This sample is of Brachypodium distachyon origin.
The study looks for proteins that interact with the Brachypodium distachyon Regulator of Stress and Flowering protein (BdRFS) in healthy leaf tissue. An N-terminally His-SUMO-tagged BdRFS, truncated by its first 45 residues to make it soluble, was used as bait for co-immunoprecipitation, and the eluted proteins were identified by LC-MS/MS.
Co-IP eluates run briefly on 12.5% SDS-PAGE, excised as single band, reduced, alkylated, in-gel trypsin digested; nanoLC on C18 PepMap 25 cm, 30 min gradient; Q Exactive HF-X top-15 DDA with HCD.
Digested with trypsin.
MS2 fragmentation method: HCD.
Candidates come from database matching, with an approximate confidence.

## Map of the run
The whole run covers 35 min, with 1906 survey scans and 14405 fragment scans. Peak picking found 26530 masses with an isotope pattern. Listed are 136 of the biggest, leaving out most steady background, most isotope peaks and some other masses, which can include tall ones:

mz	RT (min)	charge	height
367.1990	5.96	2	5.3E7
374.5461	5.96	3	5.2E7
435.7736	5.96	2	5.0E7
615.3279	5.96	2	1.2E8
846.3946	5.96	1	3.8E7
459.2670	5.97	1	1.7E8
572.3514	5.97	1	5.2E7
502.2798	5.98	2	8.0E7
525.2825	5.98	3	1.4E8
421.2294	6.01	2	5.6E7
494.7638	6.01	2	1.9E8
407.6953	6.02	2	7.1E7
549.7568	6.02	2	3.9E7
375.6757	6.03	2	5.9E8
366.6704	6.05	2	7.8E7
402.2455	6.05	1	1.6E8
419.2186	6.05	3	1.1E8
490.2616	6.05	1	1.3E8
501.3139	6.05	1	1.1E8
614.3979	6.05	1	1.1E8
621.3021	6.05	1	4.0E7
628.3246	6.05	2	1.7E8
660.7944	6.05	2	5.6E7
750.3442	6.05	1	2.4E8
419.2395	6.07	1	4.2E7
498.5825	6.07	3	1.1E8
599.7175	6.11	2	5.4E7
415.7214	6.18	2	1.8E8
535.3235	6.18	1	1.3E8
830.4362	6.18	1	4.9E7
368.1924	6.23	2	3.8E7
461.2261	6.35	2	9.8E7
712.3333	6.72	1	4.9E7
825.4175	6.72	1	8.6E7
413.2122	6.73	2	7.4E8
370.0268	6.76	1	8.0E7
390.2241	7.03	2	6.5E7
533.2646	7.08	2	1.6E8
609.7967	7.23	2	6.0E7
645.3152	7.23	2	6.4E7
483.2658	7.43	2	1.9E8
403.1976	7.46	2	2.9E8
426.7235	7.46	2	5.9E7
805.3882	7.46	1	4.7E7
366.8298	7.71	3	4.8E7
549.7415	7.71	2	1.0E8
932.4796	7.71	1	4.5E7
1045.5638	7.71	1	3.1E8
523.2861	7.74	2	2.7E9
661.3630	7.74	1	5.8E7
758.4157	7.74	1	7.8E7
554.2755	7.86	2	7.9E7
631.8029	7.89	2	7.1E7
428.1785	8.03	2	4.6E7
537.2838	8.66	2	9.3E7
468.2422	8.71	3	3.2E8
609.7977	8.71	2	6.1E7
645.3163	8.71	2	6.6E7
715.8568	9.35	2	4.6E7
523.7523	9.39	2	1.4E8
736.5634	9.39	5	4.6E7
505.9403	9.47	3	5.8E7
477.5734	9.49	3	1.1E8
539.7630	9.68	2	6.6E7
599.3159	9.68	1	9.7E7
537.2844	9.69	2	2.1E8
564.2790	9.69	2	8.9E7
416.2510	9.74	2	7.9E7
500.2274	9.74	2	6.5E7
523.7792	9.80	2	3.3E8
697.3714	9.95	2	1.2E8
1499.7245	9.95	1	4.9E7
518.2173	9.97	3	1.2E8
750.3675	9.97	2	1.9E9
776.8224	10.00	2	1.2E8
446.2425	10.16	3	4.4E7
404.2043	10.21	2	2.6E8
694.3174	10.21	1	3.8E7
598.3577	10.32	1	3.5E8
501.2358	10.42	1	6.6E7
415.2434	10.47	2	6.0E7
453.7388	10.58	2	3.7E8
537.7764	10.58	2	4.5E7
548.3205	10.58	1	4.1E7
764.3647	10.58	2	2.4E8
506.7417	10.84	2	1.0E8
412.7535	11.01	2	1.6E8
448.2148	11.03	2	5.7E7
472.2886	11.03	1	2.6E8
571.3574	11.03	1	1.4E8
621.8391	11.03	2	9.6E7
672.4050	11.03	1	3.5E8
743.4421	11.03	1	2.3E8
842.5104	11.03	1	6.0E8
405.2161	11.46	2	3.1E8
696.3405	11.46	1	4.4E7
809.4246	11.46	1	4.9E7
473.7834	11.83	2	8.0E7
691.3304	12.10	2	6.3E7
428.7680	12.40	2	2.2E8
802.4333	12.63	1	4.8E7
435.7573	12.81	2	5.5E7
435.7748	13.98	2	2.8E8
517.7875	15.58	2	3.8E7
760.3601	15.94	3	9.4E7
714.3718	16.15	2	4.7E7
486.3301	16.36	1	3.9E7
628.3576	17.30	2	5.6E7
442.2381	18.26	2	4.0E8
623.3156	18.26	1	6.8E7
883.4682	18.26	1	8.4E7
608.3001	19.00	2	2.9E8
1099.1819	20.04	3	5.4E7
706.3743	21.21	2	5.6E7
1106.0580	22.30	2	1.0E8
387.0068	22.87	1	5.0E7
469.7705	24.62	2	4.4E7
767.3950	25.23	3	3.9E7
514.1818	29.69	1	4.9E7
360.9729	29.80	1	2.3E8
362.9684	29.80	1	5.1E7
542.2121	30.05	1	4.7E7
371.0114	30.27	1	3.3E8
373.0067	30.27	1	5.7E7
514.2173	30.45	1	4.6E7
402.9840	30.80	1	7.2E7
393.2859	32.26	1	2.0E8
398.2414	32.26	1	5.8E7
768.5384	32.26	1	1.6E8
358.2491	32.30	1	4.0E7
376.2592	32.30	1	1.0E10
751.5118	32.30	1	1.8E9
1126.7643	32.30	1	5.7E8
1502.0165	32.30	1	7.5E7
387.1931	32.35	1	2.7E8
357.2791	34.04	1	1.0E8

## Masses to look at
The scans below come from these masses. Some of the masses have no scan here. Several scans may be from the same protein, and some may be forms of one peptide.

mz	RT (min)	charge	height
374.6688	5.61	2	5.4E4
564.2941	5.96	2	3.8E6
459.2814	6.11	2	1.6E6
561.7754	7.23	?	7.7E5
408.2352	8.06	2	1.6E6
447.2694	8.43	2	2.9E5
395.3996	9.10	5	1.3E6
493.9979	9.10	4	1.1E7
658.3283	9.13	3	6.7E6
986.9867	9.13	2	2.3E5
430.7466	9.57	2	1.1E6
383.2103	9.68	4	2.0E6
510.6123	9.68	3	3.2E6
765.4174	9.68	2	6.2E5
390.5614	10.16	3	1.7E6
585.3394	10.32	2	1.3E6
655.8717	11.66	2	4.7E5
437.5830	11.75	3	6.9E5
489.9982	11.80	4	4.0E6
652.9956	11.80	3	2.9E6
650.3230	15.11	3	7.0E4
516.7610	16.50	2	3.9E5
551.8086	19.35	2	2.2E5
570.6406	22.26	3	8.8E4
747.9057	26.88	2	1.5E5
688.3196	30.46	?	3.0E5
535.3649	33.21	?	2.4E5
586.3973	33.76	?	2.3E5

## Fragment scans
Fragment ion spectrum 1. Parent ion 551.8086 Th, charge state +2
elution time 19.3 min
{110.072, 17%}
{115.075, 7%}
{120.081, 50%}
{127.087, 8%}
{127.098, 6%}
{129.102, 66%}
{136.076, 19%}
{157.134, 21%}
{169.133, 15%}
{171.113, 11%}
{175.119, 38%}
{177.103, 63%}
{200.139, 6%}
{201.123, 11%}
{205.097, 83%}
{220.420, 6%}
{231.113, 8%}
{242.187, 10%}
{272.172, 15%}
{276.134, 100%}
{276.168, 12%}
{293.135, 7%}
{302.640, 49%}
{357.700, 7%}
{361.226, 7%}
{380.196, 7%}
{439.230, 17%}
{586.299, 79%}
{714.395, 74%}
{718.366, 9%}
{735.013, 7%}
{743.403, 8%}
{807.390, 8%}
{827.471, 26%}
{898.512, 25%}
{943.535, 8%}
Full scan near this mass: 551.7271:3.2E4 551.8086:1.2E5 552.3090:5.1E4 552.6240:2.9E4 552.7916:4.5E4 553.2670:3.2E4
Peptide candidates:
1. GFAIKFYTR (99%)
From: Catalase (LOC100826491, I1HA44)
Assigned peaks:
175.119 y1
276.168 y2
439.230 y3
586.299 y4
714.395 y5
357.700 y5 2+
827.471 y6
898.512 y7
205.097 b2
276.134 b3
177.103 a2
242.187 int. IK
120.081 Imm-F
136.076 Imm-Y

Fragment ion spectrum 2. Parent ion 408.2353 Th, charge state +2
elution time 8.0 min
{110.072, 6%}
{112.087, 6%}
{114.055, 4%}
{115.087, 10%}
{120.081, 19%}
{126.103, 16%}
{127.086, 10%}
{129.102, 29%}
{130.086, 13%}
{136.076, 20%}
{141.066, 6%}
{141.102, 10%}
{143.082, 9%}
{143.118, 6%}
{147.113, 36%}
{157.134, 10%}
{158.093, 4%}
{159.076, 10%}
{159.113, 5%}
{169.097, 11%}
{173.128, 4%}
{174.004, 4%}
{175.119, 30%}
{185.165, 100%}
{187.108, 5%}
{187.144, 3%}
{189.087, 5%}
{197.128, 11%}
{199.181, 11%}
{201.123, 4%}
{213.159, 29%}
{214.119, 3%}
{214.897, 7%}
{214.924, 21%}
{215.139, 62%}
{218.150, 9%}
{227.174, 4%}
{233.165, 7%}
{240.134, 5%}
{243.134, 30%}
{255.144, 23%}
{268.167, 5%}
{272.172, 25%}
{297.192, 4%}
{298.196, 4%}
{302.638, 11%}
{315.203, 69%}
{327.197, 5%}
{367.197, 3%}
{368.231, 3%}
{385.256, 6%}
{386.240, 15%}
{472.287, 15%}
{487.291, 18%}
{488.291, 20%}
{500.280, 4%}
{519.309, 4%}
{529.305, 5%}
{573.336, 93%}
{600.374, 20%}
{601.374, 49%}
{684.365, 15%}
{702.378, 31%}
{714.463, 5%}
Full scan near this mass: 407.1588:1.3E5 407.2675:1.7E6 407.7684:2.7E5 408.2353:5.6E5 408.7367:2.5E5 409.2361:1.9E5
Peptide candidates:
1. IETSIPR (98%)
From: Protein pelota homolog (LOC100821881, I1J2W5)
Assigned peaks:
175.119 y1
272.172 y2
385.256 y3
472.287 y4
573.336 y5
702.378 y6
243.134 b2
158.093 y1-NH3
255.144 y2-NH3
368.231 y3-NH3
684.365 y6-H2O
215.139 a2
112.087 Imm-R-NH3

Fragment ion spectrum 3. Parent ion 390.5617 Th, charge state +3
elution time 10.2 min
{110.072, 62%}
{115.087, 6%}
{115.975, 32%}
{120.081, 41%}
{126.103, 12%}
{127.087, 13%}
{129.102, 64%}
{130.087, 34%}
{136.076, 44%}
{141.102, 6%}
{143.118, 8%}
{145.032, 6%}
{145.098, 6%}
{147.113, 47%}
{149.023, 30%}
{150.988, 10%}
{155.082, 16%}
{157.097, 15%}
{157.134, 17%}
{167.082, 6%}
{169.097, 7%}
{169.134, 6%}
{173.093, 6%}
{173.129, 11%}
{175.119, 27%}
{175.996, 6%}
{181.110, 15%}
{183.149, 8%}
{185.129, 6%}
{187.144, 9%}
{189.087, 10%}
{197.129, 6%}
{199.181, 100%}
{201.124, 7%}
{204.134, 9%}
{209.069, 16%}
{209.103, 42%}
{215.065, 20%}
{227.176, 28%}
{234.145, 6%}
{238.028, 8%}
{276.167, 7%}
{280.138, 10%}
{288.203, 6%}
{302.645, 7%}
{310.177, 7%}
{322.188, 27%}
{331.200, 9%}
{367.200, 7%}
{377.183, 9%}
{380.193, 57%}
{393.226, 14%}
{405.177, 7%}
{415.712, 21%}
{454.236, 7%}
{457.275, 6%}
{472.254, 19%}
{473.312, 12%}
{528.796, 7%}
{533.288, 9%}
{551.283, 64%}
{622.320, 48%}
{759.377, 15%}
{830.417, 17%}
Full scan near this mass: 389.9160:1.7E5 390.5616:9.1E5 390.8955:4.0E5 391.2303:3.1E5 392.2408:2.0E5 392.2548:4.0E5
Peptide candidates:
1. IILAHAPSGYK (99%)
From: Protein pelota homolog (LOC100821881, I1J2W5)
Assigned peaks:
147.113 y1
310.177 y2
367.200 y3
551.283 y5
622.320 y6
759.377 y7
380.193 y7 2+
830.417 y8
415.712 y8 2+
472.254 y9 2+
528.796 y10 2+
227.176 b2
129.102 y1-H2O
130.087 y1-NH3
199.181 a2
141.102 int. AP-CO
157.134 int. LA-CO
169.097 int. AP
181.110 int. AH-CO
185.129 int. LA
209.103 int. AH
280.138 int. AHA
322.188 int. LAH
393.226 int. LAHA
405.177 int. PSGY
110.072 Imm-H
136.076 Imm-Y

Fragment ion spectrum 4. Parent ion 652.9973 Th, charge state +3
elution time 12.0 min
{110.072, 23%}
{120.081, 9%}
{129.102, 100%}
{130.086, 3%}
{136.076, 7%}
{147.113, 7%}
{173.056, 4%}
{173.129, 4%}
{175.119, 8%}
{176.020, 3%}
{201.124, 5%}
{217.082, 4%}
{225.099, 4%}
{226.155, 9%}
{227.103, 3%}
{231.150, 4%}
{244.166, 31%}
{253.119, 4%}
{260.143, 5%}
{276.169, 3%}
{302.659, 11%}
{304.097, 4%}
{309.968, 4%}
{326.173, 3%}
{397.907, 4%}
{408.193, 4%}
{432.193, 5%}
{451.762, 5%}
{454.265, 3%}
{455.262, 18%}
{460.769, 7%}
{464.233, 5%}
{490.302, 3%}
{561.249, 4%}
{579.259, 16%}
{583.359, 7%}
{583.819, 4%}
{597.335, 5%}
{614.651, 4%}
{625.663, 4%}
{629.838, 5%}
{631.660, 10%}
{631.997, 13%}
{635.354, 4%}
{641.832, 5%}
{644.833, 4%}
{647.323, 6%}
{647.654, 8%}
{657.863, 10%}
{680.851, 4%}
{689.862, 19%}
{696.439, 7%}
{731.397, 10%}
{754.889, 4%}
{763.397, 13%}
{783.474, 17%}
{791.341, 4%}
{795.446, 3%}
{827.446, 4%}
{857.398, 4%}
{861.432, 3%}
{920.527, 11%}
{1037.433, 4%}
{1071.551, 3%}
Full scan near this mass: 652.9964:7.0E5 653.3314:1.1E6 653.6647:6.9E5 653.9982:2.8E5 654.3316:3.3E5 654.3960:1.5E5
Peptide candidates:
1. DGMKFPDM[+15.9949]VHSLKPNPK (99%)
From: Catalase (LOC100826491, I1HA44)
Assigned peaks:
147.113 y1
244.166 y2
455.262 y4
583.359 y5
696.439 y6
783.474 y7
920.527 y8
460.769 y8 2+
583.819 y10 2+
689.862 y12 2+
763.397 y13 2+
827.446 y14 2+
614.651 y16 3+
173.056 b2
304.097 b3
432.193 b4
579.259 b5
791.341 b7
129.102 y1-H2O
130.086 y1-NH3
226.155 y2-H2O
451.762 y8-H2O 2+
657.863 y12-CH4SO 2+
680.851 y12-H2O 2+
731.397 y13-CH4SO 2+
754.889 y13-NH3 2+
795.446 y14-CH4SO 2+
561.249 b5-H2O
631.660 precursor-CH4SO 3+
647.323 precursor-NH3 3+
173.129 int. SL-CO
201.124 int. SL
225.099 int. HS
260.143 int. MK
276.169 int. KF
464.233 int. GMKF
110.072 Imm-H
120.081 Imm-F
631.997 precursor-CH4SO 3+ iso1
647.654 precursor-NH3 3+ iso1

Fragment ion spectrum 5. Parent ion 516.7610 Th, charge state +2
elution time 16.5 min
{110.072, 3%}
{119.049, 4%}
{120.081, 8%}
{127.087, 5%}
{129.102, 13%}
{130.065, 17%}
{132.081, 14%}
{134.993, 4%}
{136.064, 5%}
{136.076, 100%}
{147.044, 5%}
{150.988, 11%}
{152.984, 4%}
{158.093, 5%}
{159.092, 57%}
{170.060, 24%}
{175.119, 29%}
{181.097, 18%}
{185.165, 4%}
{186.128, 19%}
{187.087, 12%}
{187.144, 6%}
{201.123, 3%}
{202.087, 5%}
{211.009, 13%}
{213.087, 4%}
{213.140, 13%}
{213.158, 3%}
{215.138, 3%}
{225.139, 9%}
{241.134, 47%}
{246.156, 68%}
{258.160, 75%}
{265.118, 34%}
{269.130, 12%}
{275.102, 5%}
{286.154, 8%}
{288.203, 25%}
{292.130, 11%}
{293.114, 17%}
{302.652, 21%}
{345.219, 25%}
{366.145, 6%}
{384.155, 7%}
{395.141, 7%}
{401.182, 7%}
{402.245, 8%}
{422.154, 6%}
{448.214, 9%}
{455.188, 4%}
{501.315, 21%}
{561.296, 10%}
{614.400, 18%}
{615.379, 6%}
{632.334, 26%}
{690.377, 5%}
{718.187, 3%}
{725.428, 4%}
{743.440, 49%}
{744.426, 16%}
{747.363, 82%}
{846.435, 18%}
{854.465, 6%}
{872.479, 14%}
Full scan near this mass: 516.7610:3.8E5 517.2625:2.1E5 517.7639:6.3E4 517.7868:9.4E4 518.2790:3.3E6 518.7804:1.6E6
Peptide candidates:
1. WVDALSDAR (99%)
From: a variant or close relative of Catalase (LOC100826491, I1HA44)
Assigned peaks:
175.119 y1
246.156 y2
448.214 y4
561.296 y5
632.334 y6
747.363 y7
846.435 y8
286.154 b2
401.182 b3
158.093 y1-NH3
258.160 a2
159.092 Imm-W

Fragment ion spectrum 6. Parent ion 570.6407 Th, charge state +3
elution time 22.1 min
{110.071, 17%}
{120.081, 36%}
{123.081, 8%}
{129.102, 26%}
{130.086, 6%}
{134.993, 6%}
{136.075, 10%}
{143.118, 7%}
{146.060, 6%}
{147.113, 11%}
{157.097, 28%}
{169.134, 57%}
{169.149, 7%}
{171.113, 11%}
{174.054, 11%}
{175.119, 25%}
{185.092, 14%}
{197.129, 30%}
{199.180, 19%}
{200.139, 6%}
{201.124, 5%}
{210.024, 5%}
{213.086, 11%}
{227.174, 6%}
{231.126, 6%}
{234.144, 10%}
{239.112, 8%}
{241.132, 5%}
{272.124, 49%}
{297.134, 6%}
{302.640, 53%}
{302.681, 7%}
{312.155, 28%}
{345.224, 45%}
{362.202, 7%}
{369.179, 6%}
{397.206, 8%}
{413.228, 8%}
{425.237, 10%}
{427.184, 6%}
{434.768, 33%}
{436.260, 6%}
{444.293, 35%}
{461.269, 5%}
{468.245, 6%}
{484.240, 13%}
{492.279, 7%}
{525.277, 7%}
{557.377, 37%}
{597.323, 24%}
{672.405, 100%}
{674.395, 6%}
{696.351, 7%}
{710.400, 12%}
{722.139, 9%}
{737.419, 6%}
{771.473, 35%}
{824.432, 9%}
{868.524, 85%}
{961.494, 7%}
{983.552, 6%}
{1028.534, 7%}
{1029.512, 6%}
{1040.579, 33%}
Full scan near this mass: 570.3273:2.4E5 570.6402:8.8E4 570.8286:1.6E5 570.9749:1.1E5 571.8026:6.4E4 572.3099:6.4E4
Peptide candidates: no reliable match
Part of the spectrum fits: VGDPVDLVGIR, charge 2, m/z 570.33; its peaks: b2 157.097, y1 175.119, b3 272.124, y3 345.224, b4 369.179, y4 444.293, b5 468.245, y5 557.377, y6 672.405, y7 771.473, y8 868.524, y9 983.552, y10 1040.579

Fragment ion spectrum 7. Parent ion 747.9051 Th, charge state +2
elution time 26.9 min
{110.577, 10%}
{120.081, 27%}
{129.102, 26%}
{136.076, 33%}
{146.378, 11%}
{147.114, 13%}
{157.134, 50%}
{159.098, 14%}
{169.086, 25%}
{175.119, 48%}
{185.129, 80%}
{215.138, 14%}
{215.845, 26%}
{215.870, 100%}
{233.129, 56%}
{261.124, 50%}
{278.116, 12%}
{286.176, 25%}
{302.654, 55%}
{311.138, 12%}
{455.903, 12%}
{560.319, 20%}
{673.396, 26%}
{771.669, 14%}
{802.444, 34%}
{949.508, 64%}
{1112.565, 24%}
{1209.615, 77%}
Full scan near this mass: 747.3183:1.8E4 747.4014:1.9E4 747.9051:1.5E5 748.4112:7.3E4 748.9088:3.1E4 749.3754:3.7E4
Peptide candidates:
1. ALTPYFELTNAVR (99%)
From: PCI domain-containing protein (LOC100838341, I1ISC9)
Assigned peaks:
175.119 y1
560.319 y5
673.396 y6
802.444 y7
949.508 y8
1112.565 y9
1209.615 y10
185.129 b2
286.176 b3
157.134 a2
215.138 int. LT
233.129 int. PY-CO
261.124 int. PY
311.138 int. YF
120.081 Imm-F
136.076 Imm-Y

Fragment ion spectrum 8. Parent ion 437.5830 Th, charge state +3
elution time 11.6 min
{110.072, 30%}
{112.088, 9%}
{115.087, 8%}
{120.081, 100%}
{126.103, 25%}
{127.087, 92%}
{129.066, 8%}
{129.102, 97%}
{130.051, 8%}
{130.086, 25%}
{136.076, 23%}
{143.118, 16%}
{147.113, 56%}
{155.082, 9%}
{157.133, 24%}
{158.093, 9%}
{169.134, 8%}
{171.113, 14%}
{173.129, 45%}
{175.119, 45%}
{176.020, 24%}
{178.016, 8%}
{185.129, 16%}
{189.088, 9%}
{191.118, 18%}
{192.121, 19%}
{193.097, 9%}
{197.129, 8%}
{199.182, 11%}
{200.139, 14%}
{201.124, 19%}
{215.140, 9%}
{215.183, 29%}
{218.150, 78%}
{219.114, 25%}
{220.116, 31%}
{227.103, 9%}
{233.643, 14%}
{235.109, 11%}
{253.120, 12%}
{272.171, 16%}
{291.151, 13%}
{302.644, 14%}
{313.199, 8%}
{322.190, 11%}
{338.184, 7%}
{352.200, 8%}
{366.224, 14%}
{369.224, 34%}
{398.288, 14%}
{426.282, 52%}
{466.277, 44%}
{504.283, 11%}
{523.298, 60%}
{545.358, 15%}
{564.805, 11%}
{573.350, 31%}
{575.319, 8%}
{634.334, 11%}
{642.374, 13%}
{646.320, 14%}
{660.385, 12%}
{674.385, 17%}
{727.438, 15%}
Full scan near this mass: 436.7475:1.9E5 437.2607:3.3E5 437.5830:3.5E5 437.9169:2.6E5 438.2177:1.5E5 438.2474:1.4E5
Peptide candidates:
1. RVGIFSQGPPPR (99%)
From: Aminomethyltransferase (LOC100824957, I1J202)
Assigned peaks:
175.119 y1
272.171 y2
369.224 y3
466.277 y4
233.643 y4 2+
523.298 y5
313.199 b3
426.282 b4
573.350 b5
660.385 b6
158.093 y1-NH3
352.200 y3-NH3
634.334 y6-NH3
120.081 b2-NH3 2+
642.374 b6-H2O
398.288 a4
545.358 a5
112.088 Imm-R-NH3

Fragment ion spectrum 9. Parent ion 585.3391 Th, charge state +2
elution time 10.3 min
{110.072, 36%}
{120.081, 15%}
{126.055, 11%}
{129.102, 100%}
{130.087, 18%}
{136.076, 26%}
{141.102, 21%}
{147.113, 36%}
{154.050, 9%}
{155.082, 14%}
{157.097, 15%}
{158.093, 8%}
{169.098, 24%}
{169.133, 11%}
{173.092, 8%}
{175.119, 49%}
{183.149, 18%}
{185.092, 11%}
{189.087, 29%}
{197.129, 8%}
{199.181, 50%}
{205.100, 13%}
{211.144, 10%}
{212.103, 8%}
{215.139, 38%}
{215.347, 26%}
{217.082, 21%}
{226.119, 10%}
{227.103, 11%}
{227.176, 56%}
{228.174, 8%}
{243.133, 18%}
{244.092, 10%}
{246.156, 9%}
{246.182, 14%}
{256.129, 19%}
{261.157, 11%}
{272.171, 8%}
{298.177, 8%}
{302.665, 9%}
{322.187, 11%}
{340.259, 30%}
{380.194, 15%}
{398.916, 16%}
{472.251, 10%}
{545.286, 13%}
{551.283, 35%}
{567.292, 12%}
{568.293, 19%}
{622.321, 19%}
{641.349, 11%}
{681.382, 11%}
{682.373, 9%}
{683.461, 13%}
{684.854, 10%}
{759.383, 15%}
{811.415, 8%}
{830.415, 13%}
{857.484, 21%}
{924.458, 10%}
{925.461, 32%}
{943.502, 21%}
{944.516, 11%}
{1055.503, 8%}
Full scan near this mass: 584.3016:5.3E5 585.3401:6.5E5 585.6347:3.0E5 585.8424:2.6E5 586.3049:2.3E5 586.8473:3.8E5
Same neutral mass as scan 3, in a different charge state and at about the same time. The peaks in common include that scan's b2, y1, y5, y6, y7, y7 2+, y8 and y9 2+.
Peptide candidates:
1. IILAHAPSGYK (99%)
From: Protein pelota homolog (LOC100821881, I1J2W5)
Assigned peaks:
147.113 y1
551.283 y5
622.321 y6
759.383 y7
380.194 y7 2+
830.415 y8
943.502 y9
472.251 y9 2+
227.176 b2
340.259 b3
129.102 y1-H2O
130.087 y1-NH3
199.181 a2
256.129 int. APS
322.187 int. LAH
110.072 Imm-H
136.076 Imm-Y

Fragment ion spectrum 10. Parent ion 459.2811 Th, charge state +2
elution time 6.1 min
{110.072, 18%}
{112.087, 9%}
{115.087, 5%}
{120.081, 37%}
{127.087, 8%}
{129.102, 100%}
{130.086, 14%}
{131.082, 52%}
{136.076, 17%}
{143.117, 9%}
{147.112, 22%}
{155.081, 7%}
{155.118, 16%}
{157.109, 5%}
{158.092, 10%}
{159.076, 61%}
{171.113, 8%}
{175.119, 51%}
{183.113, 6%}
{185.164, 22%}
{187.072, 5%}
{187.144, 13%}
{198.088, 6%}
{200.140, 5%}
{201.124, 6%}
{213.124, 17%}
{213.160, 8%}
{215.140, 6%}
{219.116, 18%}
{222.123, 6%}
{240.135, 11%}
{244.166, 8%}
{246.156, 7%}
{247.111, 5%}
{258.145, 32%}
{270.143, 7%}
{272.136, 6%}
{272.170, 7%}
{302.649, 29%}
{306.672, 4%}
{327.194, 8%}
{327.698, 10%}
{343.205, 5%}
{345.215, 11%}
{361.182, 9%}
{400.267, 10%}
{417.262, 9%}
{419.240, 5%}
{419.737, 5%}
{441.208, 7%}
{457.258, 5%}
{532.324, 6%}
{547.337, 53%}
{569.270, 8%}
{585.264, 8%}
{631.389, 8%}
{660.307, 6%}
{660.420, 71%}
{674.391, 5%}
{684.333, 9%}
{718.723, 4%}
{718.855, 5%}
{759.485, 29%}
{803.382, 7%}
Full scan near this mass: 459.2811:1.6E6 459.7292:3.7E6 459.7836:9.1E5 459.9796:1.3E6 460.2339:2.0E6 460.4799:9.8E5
Peptide candidates:
1. SAVLFRPK (99%)
From: Serine hydroxymethyltransferase (LOC100843106, I1GNI8)
Assigned peaks:
147.112 y1
244.166 y2
400.267 y3
547.337 y4
660.420 y5
759.485 y6
159.076 b2
258.145 b3
129.102 y1-H2O
130.086 y1-NH3
240.135 b3-H2O
131.082 a2
143.117 int. AV-CO
171.113 int. AV
185.164 int. VL-CO
213.160 int. VL
417.262 int. LFR
112.087 Imm-R-NH3
120.081 Imm-F

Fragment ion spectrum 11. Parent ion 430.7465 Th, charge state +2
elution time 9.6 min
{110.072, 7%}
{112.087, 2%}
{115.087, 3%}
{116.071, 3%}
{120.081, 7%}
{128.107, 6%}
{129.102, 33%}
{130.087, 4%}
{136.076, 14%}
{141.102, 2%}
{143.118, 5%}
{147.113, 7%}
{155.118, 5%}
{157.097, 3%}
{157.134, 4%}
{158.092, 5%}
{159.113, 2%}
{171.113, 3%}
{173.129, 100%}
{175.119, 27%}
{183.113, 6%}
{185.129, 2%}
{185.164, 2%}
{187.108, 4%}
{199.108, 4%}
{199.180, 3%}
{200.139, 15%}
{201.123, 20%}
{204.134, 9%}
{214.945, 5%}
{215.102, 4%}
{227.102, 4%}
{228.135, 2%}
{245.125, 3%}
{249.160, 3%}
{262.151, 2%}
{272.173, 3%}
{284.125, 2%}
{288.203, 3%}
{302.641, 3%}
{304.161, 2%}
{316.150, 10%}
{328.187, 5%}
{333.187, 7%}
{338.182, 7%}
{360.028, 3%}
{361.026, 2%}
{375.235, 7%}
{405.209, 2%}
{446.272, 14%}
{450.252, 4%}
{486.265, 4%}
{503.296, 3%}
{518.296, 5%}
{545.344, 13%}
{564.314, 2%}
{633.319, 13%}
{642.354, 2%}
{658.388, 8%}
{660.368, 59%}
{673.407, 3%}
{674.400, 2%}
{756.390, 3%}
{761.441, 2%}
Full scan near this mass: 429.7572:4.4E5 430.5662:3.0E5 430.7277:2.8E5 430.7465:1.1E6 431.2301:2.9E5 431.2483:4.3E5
Peptide candidates:
1. TVDVLASR (99%)
From: PCI domain-containing protein (LOC100838341, I1ISC9)
Assigned peaks:
175.119 y1
262.151 y2
333.187 y3
446.272 y4
545.344 y5
660.368 y6
201.123 b2
316.150 b3
158.092 y1-NH3
245.125 y2-NH3
642.354 y6-H2O
183.113 b2-H2O
173.129 a2
157.134 int. LA-CO
185.129 int. LA
187.108 int. VD-CO
215.102 int. VD
328.187 int. DVL
112.087 Imm-R-NH3

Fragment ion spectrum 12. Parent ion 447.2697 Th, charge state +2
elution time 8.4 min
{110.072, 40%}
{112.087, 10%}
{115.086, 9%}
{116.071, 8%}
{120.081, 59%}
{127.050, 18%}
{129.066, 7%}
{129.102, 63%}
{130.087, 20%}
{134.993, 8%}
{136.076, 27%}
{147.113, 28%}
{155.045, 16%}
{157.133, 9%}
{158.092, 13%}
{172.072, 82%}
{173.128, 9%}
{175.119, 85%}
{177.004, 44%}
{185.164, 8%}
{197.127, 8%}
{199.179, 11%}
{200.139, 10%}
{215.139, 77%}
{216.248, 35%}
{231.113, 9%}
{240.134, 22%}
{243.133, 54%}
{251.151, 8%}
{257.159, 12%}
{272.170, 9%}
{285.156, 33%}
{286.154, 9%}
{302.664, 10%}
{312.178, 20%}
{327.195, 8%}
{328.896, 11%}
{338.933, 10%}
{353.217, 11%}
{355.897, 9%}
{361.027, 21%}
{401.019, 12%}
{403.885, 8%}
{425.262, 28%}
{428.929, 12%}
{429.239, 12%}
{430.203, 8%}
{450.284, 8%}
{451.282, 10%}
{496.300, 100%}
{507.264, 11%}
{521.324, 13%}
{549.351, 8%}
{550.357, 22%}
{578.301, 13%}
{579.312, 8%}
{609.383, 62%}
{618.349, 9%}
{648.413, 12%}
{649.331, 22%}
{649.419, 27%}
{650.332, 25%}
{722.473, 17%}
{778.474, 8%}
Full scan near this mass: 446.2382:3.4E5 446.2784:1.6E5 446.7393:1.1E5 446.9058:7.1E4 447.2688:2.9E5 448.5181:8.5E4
Peptide candidates:
1. GNLLALHR (99%)
From: a variant or close relative of PCI domain-containing protein (LOC100838341, I1ISC9)
Assigned peaks:
175.119 y1
312.178 y2
425.262 y3
496.300 y4
609.383 y5
722.473 y6
172.072 b2
285.156 b3
158.092 y1-NH3
155.045 b2-NH3
257.159 a3
110.072 Imm-H
112.087 Imm-R-NH3

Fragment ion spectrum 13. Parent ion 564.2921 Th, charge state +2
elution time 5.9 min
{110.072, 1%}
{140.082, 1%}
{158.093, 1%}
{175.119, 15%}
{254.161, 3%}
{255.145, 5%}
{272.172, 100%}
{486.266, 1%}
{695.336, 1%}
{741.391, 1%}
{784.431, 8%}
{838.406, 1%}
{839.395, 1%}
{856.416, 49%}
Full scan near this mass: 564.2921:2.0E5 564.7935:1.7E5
Peptide candidates:
1. GSPETIRDPR (45%)
2. GSPETLRDPR (45%)
From: Catalase (LOC100826491, I1HA44)
Assigned peaks (first sequence):
175.119 y1
272.172 y2
741.391 b7
856.416 b8
158.093 y1-NH3
254.161 y2-H2O
255.145 y2-NH3
838.406 b8-H2O
839.395 b8-NH3
486.266 int. TIRD

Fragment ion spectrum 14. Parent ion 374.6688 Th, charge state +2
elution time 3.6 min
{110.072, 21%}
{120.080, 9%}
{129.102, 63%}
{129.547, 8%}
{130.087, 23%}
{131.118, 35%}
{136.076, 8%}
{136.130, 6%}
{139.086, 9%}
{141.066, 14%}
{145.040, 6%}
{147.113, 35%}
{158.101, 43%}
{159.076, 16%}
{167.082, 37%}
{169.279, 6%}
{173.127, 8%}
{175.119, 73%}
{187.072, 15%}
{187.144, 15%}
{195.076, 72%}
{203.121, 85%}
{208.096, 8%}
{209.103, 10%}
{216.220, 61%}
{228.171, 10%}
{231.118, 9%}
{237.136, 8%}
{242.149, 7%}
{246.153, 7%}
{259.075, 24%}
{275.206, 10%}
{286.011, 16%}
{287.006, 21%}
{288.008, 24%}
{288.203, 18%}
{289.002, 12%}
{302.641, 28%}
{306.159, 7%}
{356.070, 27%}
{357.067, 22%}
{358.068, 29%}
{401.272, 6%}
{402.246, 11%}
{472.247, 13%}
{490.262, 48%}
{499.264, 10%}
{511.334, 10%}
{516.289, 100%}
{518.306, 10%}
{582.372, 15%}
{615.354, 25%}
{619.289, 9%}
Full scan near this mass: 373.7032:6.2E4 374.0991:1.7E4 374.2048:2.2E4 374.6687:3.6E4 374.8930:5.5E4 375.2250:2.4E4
Peptide candidates: not identified

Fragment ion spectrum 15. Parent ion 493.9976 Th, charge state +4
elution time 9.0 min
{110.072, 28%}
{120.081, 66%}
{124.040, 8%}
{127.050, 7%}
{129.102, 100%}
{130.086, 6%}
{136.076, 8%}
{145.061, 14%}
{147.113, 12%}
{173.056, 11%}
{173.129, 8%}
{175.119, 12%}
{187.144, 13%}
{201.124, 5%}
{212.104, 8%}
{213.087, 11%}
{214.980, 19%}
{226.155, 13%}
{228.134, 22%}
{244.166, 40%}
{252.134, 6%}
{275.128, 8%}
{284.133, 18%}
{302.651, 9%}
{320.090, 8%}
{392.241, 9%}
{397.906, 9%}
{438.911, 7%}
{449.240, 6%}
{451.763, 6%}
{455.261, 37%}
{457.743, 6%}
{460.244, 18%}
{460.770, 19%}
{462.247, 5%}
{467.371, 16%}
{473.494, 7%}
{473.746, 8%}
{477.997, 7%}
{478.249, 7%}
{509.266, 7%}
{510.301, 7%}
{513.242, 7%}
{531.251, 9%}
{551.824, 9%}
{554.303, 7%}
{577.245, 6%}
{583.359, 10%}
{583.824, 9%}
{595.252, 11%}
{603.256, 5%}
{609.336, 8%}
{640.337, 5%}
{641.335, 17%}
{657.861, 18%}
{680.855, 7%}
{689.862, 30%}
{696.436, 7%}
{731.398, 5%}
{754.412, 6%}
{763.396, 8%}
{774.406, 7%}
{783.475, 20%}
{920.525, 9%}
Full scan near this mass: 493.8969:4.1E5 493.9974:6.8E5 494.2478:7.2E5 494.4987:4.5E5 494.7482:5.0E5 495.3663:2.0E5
Relative to scan 4, the neutral mass is about 15.99 Da heavier. Shared peaks include that scan's y5, y6, y7, y8, y8 2+, y10 2+, y12 2+ and y13 2+. Shifted by that mass: that scan's b3 to 320.090, b5 to 595.252.
Peptide candidates:
1. DGM[+15.9949]KFPDM[+15.9949]VHSLKPNPK (99%)
From: Catalase (LOC100826491, I1HA44)
Assigned peaks:
147.113 y1
244.166 y2
455.261 y4
228.134 y4 2+
583.359 y5
696.436 y6
783.475 y7
392.241 y7 2+
920.525 y8
460.770 y8 2+
510.301 y9 2+
583.824 y10 2+
641.335 y11 2+
689.862 y12 2+
460.244 y12 3+
763.396 y13 2+
509.266 y13 3+
173.056 b2
320.090 b3
595.252 b5
129.102 y1-H2O
130.086 y1-NH3
226.155 y2-H2O
451.763 y8-H2O 2+
551.824 y10-CH4SO 2+
609.336 y11-CH4SO 2+
657.861 y12-CH4SO 2+
680.855 y12-H2O 2+
731.398 y13-CH4SO 2+
577.245 b5-H2O
145.061 a2
477.997 precursor-CH4SO 4+
173.129 int. SL-CO
201.124 int. SL
212.104 int. PN
213.087 int. PD
110.072 Imm-H
120.081 Imm-F
478.249 precursor-CH4SO 4+ iso1

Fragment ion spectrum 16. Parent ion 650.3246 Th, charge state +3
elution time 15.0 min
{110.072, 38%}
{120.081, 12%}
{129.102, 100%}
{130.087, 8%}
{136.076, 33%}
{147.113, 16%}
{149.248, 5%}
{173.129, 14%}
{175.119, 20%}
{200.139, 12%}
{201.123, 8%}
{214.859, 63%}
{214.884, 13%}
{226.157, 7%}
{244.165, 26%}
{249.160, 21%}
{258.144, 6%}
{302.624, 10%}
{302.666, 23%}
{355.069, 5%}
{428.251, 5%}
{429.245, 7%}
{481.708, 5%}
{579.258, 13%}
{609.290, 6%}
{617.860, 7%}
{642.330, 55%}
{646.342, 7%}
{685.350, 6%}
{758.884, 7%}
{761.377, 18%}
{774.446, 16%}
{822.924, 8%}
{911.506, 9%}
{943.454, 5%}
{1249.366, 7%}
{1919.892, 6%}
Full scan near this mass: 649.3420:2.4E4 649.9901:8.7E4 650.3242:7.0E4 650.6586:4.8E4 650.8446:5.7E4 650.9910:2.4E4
Peptide candidates:
1. DGMKFPDM[+15.9949]VHAFKPSPK at M+1 (99%)
From: a variant or close relative of Catalase (LOC100826491, I1HA44)
Assigned peaks:
147.113 y1
244.165 y2
428.251 y4
774.446 y7
911.506 y8
685.350 y12 2+
758.884 y13 2+
822.924 y14 2+
579.258 b5
129.102 y1-H2O
130.087 y1-NH3
110.072 Imm-H
120.081 Imm-F

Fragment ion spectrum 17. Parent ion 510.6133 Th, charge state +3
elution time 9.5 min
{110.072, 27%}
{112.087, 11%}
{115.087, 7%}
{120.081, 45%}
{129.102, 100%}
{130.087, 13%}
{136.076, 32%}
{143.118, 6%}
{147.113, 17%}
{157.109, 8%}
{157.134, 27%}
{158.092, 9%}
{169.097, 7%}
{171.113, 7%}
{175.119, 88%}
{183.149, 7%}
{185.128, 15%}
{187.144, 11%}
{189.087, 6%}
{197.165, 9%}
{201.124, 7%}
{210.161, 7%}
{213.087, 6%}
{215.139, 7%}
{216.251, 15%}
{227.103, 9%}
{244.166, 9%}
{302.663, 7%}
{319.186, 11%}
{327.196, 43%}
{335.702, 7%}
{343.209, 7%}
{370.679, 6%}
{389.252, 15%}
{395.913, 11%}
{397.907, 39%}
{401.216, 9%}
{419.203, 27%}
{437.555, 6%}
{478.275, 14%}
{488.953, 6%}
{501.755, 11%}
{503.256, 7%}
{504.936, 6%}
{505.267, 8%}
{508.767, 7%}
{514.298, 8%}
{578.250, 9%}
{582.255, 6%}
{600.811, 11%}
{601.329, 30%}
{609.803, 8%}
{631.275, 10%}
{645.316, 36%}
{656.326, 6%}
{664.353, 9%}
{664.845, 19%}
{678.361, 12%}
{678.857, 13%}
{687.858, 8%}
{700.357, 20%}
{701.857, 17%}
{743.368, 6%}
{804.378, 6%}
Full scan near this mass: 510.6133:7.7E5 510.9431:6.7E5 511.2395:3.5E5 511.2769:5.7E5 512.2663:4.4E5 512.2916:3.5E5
Peptide candidates:
1. LAQFDRERIPER (99%)
From: a variant or close relative of Catalase (LOC100826491, I1HA44)
Assigned peaks:
175.119 y1
401.216 y3
514.298 y4
335.702 y5 2+
478.275 y7 2+
185.128 b2
508.767 b8 2+
678.361 b11 2+
157.109 y1-H2O
158.092 y1-NH3
600.811 y9-NH3 2+
664.353 y10-H2O 2+
664.845 y10-NH3 2+
700.357 y11-NH3 2+
157.134 a2
504.936 precursor-NH3 3+
419.203 int. FDR
112.087 Imm-R-NH3
120.081 Imm-F
505.267 precursor-NH3 3+ iso1
678.857 b11 2+ iso1

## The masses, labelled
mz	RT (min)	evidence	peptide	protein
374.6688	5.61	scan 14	unknown	-
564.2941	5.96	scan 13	GSPETIRDPR (I or L uncertain)	Catalase (I1HA44)
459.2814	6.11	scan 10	SAVLFRPK	Serine hydroxymethyltransferase (I1GNI8)
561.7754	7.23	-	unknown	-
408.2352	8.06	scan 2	IETSIPR	Protein pelota homolog (I1J2W5)
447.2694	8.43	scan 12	GNLLALHR	a variant or close relative of PCI domain-containing protein (I1ISC9)
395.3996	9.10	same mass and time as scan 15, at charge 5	DGM[+15.9949]KFPDM[+15.9949]VHSLKPNPK	Catalase (I1HA44)
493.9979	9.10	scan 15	DGM[+15.9949]KFPDM[+15.9949]VHSLKPNPK	Catalase (I1HA44)
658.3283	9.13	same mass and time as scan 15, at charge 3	DGM[+15.9949]KFPDM[+15.9949]VHSLKPNPK	Catalase (I1HA44)
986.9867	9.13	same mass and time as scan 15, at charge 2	DGM[+15.9949]KFPDM[+15.9949]VHSLKPNPK	Catalase (I1HA44)
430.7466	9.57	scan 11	TVDVLASR	PCI domain-containing protein (I1ISC9)
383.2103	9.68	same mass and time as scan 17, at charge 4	LAQFDRERIPER	a variant or close relative of Catalase (I1HA44)
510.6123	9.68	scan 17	LAQFDRERIPER	a variant or close relative of Catalase (I1HA44)
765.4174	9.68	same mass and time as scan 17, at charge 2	LAQFDRERIPER	a variant or close relative of Catalase (I1HA44)
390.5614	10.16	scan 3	IILAHAPSGYK	Protein pelota homolog (I1J2W5)
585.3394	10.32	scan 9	IILAHAPSGYK	Protein pelota homolog (I1J2W5)
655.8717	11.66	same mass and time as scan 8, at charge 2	RVGIFSQGPPPR	Aminomethyltransferase (I1J202)
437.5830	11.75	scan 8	RVGIFSQGPPPR	Aminomethyltransferase (I1J202)
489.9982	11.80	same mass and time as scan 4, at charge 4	DGMKFPDM[+15.9949]VHSLKPNPK	Catalase (I1HA44)
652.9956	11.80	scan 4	DGMKFPDM[+15.9949]VHSLKPNPK	Catalase (I1HA44)
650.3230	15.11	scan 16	DGMKFPDM[+15.9949]VHAFKPSPK at M+1	a variant or close relative of Catalase (I1HA44)
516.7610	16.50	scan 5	WVDALSDAR	a variant or close relative of Catalase (I1HA44)
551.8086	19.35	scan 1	GFAIKFYTR	Catalase (I1HA44)
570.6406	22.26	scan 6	unknown	-
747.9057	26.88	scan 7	ALTPYFELTNAVR	PCI domain-containing protein (I1ISC9)
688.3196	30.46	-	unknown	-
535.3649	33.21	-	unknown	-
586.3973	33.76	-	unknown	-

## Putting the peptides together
- Scans 1, 4, 5, 13, 15, 16 and 17: 6 peptides of Catalase (LOC100826491, I1HA44) or of its close relatives.
- Scans 2, 3 and 9: 2 peptides of Protein pelota homolog (LOC100821881, I1J2W5). These scans cover residues 163-169 and 240-250 of its 378 residues.
- Scans 7, 11 and 12: 3 peptides of PCI domain-containing protein (LOC100838341, I1ISC9) or of its close relatives.